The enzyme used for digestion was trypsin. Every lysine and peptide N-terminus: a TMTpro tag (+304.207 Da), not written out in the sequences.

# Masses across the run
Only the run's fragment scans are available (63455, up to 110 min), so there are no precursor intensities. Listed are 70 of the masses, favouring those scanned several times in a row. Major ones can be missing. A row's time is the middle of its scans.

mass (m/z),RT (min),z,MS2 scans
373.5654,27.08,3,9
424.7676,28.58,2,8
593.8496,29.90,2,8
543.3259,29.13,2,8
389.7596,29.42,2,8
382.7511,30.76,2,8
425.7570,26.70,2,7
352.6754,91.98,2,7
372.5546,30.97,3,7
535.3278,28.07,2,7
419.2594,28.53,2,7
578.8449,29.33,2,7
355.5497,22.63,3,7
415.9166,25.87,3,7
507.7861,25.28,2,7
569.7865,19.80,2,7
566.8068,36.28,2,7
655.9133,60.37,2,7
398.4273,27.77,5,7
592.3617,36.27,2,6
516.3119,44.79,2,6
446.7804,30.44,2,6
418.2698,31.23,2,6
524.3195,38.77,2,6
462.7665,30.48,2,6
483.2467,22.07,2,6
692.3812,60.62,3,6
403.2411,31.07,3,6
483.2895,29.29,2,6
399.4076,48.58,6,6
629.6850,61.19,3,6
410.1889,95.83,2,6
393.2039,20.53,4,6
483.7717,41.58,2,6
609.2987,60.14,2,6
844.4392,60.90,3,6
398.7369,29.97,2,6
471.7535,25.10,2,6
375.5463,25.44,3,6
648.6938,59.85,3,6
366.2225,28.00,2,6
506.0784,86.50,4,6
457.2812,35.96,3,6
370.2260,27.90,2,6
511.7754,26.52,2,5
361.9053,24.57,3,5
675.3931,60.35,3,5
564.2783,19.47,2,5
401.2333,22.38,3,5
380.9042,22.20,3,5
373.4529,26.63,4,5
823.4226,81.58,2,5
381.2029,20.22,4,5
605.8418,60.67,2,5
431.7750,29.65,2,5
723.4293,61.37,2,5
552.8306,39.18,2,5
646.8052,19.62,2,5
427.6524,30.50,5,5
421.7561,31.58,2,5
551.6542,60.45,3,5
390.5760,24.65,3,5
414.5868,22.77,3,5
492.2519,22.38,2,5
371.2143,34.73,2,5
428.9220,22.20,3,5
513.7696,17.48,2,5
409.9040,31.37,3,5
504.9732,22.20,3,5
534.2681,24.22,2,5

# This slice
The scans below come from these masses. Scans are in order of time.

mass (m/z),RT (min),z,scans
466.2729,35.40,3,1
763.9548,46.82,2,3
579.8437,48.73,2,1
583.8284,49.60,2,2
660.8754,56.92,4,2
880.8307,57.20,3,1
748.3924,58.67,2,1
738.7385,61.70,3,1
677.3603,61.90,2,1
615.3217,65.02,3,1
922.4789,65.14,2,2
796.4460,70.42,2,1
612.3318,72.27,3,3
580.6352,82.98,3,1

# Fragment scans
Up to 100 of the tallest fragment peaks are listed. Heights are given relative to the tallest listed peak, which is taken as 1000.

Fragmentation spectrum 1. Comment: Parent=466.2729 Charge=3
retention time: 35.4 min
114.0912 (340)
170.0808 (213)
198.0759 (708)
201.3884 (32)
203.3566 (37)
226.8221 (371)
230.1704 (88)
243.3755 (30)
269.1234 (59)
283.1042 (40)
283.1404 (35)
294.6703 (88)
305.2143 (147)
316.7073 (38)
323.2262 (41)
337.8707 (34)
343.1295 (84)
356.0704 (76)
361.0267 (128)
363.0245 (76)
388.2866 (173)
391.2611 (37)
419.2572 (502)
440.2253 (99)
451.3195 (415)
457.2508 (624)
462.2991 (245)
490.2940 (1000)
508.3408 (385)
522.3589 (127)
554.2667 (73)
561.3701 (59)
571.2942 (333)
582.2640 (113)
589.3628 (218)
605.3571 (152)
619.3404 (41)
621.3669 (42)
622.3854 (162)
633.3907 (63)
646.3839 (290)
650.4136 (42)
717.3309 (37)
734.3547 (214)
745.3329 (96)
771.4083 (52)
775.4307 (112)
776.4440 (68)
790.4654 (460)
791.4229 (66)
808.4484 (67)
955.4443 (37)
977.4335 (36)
Fragment annotation:
451.3195	y1 +K
508.3408	y2 +G
622.3854	y3 +N
808.4484	y5 +GE
419.2572	b1 +N
490.2940	b2 +A
589.3628	b3 +V
646.3839	b4 +G
775.4307	b5 +E
605.3571	y3-17
791.4229	y5-17
391.2611	a1
462.2991	a2
561.3701	a3
305.2143	intact tag
Possible identities:
1. NAVGENGK, 99%

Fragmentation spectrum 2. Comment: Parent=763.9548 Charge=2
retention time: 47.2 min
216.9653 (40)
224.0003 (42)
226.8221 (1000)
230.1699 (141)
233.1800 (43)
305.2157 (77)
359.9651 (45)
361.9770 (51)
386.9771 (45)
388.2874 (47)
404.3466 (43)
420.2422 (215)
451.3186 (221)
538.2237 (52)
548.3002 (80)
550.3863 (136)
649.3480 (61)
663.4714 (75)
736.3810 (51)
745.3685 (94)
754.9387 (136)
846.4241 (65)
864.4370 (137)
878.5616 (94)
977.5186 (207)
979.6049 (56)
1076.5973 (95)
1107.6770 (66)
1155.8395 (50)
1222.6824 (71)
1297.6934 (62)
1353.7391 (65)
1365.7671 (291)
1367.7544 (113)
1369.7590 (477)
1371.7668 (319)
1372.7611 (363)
Fragment annotation:
451.3186	y1 +K
550.3863	y2 +V
663.4714	y3 +I
878.5616	y5 +SQ
979.6049	y6 +T
1107.6770	y7 +Q
420.2422	b1 +D
548.3002	b2 +Q
649.3480	b3 +T
736.3810	b4 +S
864.4370	b5 +Q
977.5186	b6 +I
1076.5973	b7 +V
846.4241	b5-18
754.9387	p-18^2
305.2157	intact tag
Possible identities:
1. DQTSQIVK, 99%

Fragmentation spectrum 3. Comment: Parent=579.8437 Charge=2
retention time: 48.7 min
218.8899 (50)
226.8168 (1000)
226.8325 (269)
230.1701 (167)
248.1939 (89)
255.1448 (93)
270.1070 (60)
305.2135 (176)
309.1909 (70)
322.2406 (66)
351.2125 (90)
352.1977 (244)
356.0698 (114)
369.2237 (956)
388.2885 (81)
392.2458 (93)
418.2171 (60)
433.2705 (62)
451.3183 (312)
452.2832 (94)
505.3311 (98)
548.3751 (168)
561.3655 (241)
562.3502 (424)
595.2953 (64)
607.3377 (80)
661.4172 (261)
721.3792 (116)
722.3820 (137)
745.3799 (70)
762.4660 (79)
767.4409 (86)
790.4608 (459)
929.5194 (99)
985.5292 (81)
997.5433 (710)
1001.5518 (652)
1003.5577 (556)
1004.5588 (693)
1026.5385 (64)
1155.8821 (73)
Fragment annotation:
369.2237	y3 +PPR
767.4409	y7
392.2458	b1 +S
505.3311	b2 +L
562.3502	b3 +G
661.4172	b4 +V
790.4608	b5 +E
255.1448	y2-17
351.2125	y3-18
352.1977	y3-17
762.4660	a5
305.2135	intact tag
Possible identities:
1. SLGVEPPR, 75%

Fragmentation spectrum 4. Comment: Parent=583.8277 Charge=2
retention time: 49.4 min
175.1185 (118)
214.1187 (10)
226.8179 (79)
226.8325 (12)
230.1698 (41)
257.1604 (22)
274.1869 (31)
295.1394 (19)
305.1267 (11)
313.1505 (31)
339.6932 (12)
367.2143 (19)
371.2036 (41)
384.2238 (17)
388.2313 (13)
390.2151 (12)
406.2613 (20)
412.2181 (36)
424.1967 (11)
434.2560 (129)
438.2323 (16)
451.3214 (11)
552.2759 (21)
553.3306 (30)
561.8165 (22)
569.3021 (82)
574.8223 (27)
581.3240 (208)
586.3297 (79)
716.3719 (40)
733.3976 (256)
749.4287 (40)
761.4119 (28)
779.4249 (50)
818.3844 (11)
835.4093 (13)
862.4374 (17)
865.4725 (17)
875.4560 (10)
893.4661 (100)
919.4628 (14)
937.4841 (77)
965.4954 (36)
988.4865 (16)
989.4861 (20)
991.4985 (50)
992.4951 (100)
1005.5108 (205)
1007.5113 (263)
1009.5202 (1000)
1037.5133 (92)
Fragment annotation:
175.1185	y1 +R
274.1869	y2 +V
388.2313	y3 +N
586.3297	y5 +PT
733.3976	y6 +F
434.2560	b1 +E
581.3240	b2 +F
779.4249	b4 +PT
893.4661	b5 +N
257.1604	y2-17
371.2036	y3-17
569.3021	y5-17
716.3719	y6-17
761.4119	b4-18
875.4560	b5-18
406.2613	a1
553.3306	a2
865.4725	a5
574.8223	p-18^2
295.1394	PTN-18 internal
313.1505	PTN internal
412.2181	PTNV internal
Possible identities:
1. EFPTNVR, 99%

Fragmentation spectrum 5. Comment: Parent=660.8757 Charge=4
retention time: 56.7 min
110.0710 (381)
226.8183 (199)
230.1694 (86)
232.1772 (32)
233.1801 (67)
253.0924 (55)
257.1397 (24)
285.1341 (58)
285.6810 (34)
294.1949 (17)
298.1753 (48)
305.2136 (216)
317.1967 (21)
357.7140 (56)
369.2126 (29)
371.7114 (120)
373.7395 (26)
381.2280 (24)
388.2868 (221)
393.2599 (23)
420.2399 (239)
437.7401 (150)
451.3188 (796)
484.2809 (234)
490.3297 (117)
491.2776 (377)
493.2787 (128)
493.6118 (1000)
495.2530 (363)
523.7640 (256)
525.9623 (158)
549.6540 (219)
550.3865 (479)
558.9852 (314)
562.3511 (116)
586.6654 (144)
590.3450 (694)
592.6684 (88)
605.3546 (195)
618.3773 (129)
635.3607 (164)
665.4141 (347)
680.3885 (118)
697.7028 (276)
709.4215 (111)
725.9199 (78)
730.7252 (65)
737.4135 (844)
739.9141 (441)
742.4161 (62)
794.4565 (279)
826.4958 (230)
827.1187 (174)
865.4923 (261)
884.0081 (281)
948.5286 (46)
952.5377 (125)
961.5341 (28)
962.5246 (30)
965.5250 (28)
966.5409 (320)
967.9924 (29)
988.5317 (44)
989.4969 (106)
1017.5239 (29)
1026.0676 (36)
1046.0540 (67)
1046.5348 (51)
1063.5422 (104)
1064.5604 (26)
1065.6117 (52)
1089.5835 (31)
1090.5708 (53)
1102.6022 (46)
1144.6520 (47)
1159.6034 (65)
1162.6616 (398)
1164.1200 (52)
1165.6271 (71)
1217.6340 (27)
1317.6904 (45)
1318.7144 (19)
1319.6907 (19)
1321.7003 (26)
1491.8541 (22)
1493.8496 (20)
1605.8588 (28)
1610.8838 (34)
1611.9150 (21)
Fragment annotation:
451.3188	y1 +K
550.3865	y2 +V
665.4141	y3 +D
794.4565	y4 +E
865.4923	y5 +A
966.5409	y6 +T
1065.6117	y7 +V
1162.6616	y8 +P
826.4958	y10^2 +GK
884.0081	y11^2 +D
952.5377	y12^2 +H
635.3607	y12^3
1026.0676	y13^2 +F
420.2399	b1 +N(+0.98)
491.2776	b2 +A
590.3450	b3 +V
737.4135	b4 +F
437.7401	b5^2 +H
989.4969	b6 +D
495.2530	b6^2
523.7640	b7^2 +G
739.9141	b8^2 +K
493.6118	b8^3
525.9623	b9^3 +P
558.9852	b10^3 +V
592.6684	b11^3 +T
988.5317	b13^2 +AE
1046.0540	b14^2 +D
697.7028	b14^3
730.7252	b15^3 +V
948.5286	y6-18
1144.6520	y8-18
1102.6022	y15-17^2
562.3511	a3
709.4215	a4
253.0924	HD internal
257.1397	FH-28 internal
285.1341	FH internal
298.1753	PVT internal
369.2126	PVTA internal
490.3297	GK internal
605.3546	DGK internal
742.4161	HDGK internal
110.0710	imm(H)
305.2136	intact tag
Possible identities:
1. N(+0.98)AVFHDGKPVTAEDVK, 99%

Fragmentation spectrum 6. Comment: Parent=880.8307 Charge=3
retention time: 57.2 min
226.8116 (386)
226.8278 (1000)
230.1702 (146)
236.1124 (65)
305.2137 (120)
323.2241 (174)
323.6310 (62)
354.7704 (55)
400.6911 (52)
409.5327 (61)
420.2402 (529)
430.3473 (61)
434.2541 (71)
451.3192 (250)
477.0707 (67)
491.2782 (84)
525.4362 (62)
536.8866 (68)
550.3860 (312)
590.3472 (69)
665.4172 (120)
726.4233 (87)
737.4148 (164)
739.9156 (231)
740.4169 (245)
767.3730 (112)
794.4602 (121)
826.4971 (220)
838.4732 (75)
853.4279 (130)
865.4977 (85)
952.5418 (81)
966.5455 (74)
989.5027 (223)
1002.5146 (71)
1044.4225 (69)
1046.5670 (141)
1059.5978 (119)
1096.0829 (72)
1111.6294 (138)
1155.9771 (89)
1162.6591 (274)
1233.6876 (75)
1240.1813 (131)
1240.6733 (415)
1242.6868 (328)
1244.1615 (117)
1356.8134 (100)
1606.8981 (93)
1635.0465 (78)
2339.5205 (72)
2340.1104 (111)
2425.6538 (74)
The same neutral mass as scan 5, at another charge and at about the same time. The peaks in common include scan 5's y2, y3, y4, y5, y6, y8, y10^2 and y12^2.
Fragment annotation:
451.3192	y1 +K
550.3860	y2 +V
665.4172	y3 +D
794.4602	y4 +E
865.4977	y5 +A
966.5455	y6 +T
1162.6591	y8 +PV
826.4971	y10^2 +GK
952.5418	y12^2 +HD
420.2402	b1 +N(+0.98)
491.2782	b2 +A
590.3472	b3 +V
737.4148	b4 +F
989.5027	b6 +HD
739.9156	b8^2 +GK
305.2137	intact tag
740.4169	b8^2+i
Possible identities:
1. N(+0.98)AVFHDGKPVTAEDVK, 99%

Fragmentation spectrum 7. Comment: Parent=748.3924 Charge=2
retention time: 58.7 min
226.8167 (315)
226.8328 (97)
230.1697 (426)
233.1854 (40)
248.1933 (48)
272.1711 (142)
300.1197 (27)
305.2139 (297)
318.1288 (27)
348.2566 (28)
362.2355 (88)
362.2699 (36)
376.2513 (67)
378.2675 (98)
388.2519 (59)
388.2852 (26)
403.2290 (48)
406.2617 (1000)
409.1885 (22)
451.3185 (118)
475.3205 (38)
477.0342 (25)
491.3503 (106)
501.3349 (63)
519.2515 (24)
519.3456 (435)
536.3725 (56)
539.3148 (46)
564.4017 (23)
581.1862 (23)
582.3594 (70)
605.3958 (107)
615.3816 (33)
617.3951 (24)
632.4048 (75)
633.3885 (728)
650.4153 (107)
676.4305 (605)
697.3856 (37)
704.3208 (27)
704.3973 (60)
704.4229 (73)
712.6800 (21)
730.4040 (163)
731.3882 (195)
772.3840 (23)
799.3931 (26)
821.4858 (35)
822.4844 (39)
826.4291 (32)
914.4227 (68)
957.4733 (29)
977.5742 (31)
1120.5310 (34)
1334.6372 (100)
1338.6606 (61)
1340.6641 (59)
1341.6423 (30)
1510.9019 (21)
Fragment annotation:
451.3185	y1 +K
582.3594	y2 +M
697.3856	y3 +D
826.4291	y4 +E
957.4733	y5 +M
1120.5310	y6 +Y
376.2513	b1 +A
539.3148	b2 +Y
799.3931	b4 +ME
914.4227	b5 +D
348.2566	a1
305.2139	intact tag
Possible identities:
1. AYMEDMK, 90%

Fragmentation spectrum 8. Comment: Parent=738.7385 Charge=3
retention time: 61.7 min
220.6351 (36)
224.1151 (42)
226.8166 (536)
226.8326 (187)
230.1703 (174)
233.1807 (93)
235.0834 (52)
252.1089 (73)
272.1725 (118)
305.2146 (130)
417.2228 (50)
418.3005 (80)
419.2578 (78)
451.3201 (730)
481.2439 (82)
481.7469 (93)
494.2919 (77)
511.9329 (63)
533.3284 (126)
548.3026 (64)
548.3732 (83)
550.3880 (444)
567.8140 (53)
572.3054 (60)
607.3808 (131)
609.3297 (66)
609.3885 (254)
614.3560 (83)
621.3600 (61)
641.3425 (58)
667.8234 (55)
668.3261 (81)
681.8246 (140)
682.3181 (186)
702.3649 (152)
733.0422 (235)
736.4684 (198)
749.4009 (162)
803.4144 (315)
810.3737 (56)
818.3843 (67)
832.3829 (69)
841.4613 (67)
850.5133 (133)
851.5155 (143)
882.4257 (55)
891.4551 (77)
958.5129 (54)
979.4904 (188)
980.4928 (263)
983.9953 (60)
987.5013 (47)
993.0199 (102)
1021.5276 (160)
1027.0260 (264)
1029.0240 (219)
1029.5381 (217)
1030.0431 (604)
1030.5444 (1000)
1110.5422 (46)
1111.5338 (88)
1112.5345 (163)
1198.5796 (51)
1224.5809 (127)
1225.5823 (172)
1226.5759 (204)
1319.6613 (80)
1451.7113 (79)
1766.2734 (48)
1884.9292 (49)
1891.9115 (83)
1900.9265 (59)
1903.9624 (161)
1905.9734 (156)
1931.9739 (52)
Fragment annotation:
451.3201	y1 +K
609.3885	y3 +AS
958.5129	y6 +SFD
614.3560	y8^2 +RI
841.4613	y12^2
419.2578	b1 +N
987.5013	b6
572.3054	b7^2 +R
803.4144	b11^2
305.2146	intact tag
Possible identities:
1. NNPEIDRISFDASK, 85%
Further peaks fit a co-eluting peptide: LDSETEMNHNWVK (3+, m/z 737.72): b2 533.3284, y2 550.3880, y3 736.4684, b4 749.4009, y4 850.5133, b6 979.4904, b8 1224.5809

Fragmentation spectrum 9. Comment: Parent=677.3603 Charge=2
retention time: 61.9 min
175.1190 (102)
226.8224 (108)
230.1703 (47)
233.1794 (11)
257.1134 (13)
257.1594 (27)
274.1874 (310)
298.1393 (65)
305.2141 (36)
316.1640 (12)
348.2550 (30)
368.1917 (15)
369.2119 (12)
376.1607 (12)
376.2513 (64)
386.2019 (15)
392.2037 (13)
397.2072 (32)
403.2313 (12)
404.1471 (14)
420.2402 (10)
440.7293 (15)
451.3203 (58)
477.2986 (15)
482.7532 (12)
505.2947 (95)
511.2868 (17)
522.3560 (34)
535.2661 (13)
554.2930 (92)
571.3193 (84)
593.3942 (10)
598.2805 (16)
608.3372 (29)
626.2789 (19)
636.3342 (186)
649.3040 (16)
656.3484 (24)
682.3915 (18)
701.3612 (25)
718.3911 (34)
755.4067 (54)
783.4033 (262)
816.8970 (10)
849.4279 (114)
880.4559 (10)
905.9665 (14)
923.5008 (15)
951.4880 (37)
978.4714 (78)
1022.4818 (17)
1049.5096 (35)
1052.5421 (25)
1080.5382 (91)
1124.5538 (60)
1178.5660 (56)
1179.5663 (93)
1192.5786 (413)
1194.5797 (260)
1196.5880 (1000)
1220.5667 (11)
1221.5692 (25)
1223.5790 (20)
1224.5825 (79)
Fragment annotation:
175.1190	y1 +R
274.1874	y2 +V
403.2313	y3 +Q(+0.98)
571.3193	y5 +PA
718.3911	y6 +F
849.4279	y7 +M
978.4714	y8 +E
376.2513	b1 +A
505.2947	b2 +E
636.3342	b3 +M
783.4033	b4 +F
880.4559	b5 +P
951.4880	b6 +A
1080.5382	b7 +Q(+0.98)
257.1594	y2-17
386.2019	y3-17
554.2930	y5-17
701.3612	y6-17
348.2550	a1
477.2986	a2
608.3372	a3
755.4067	a4
923.5008	a6
1052.5421	a7
298.1393	PAQ(+0.98) internal
316.1640	FPA internal
397.2072	PAQ(+0.98)V internal
305.2141	intact tag
Possible identities:
1. AEMFPAQ(+0.98)VR, 99%

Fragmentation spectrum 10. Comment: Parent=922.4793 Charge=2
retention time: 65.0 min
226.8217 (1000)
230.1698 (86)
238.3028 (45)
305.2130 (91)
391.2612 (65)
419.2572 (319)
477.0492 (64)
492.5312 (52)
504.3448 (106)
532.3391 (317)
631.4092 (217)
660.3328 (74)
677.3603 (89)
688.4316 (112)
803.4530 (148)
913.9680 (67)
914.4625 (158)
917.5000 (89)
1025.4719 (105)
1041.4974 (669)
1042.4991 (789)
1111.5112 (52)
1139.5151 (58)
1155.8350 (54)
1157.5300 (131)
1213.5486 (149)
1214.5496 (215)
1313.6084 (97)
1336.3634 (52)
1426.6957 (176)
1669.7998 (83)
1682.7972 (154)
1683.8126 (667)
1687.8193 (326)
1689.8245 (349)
Fragment annotation:
677.3603	y5
1041.4974	y8 +NYS
1213.5486	y10 +GN(+0.98)
419.2572	b1 +N
532.3391	b2 +L
631.4092	b3 +V
688.4316	b4 +G
803.4530	b5 +N(+0.98)
917.5000	b6 +N
660.3328	y5-17
391.2612	a1
504.3448	a2
913.9680	p-17^2
305.2130	intact tag
1042.4991	y8+i
1214.5496	y10+i
Possible identities:
1. NLVGN(+0.98)NYSPYLER, 99%

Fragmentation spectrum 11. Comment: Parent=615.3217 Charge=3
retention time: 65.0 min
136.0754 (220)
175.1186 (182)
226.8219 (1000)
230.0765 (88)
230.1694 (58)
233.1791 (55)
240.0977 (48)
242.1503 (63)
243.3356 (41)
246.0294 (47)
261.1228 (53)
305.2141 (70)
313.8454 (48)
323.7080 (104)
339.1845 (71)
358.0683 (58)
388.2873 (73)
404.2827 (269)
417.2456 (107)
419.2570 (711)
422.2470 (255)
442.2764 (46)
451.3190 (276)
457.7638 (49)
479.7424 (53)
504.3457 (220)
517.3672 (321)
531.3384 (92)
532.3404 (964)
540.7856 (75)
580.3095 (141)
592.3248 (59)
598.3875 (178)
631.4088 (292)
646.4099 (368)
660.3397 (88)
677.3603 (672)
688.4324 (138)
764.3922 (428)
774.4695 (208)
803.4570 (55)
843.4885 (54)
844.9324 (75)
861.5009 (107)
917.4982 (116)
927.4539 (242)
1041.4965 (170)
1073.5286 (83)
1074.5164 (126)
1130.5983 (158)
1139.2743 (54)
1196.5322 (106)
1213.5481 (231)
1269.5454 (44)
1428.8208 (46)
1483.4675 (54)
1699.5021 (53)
The same neutral mass as scan 10, in a different charge state and at about the same time. The peaks in common include scan 10's b2, b3, b4, b5, b6, y5, y8 and y10.
Fragment annotation:
175.1186	y1 +R
417.2456	y3 +LE
580.3095	y4 +Y
677.3603	y5 +P
339.1845	y5^2
764.3922	y6 +S
927.4539	y7 +Y
1041.4965	y8 +N
1213.5481	y10 +GN(+0.98)
419.2570	b1 +N
532.3404	b2 +L
631.4088	b3 +V
688.4324	b4 +G
803.4570	b5 +N(+0.98)
917.4982	b6 +N
660.3397	y5-17
504.3457	a2
230.0765	N(+0.98)N internal
261.1228	PY internal
136.0754	imm(Y)
305.2141	intact tag
Possible identities:
1. NLVGN(+0.98)NYSPYLER, 98%

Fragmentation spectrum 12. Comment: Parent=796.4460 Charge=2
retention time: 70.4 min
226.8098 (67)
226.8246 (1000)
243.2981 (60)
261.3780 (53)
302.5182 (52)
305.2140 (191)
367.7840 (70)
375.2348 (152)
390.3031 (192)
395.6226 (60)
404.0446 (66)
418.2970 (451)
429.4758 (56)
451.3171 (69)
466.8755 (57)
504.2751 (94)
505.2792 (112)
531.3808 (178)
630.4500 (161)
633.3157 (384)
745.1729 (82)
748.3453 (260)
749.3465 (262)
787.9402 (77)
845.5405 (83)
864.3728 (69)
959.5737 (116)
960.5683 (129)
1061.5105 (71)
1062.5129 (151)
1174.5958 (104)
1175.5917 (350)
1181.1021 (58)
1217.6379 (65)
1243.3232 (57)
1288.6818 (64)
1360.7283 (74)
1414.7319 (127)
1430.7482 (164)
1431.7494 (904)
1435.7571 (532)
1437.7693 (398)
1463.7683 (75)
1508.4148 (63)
Fragment annotation:
375.2348	y3 +SIR
504.2751	y4 +E
633.3157	y5 +E
748.3453	y6 +D
1061.5105	y9 +VVD
1174.5958	y10 +L
418.2970	b1 +I
531.3808	b2 +L
630.4500	b3 +V
959.5737	b6 +VDD
390.3031	a1
787.9402	p-17^2
305.2140	intact tag
Possible identities:
1. ILVVDDEESIR, 99%

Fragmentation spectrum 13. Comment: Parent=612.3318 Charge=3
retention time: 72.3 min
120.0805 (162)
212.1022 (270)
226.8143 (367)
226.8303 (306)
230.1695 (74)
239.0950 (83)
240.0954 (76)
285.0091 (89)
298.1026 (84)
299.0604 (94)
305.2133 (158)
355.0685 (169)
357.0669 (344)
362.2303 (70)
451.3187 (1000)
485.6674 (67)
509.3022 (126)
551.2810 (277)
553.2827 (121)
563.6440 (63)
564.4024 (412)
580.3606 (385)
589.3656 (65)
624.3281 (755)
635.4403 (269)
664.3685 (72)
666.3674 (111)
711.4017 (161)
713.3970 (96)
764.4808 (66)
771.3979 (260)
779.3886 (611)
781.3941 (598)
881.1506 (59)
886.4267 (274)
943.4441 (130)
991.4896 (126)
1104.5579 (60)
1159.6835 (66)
Fragment annotation:
451.3187	y1 +K
564.4024	y2 +L
635.4403	y3 +A
764.4808	y4 +E
362.2303	b1 +G
509.3022	b2 +F
624.3281	b3 +D
771.3979	b4 +F
886.4267	b5 +D
943.4441	b6 +G
120.0805	imm(F)
305.2133	intact tag
Possible identities:
1. GFDFDGQEALK, 99%

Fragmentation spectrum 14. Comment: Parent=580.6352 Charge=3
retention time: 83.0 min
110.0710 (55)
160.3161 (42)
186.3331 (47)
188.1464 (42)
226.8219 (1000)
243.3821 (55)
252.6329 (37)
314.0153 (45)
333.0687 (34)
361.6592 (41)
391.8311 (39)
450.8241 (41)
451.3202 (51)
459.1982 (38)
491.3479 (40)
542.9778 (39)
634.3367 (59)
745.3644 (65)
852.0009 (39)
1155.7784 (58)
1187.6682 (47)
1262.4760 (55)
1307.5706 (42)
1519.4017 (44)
Fragment annotation: nothing assigned
Possible identities: unidentified

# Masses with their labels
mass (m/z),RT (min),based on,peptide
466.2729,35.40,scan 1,NAVGENGK
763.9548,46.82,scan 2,DQTSQIVK
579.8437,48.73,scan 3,SLGVEPPR (uncertain)
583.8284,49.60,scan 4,EFPTNVR
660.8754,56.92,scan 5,N(+0.98)AVFHDGKPVTAEDVK
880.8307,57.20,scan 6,N(+0.98)AVFHDGKPVTAEDVK
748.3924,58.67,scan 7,AYMEDMK
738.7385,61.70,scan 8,NNPEIDRISFDASK
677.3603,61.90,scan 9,AEMFPAQ(+0.98)VR
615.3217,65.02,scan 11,NLVGN(+0.98)NYSPYLER
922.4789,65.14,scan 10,NLVGN(+0.98)NYSPYLER
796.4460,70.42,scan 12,ILVVDDEESIR
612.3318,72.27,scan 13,GFDFDGQEALK
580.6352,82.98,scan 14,not assigned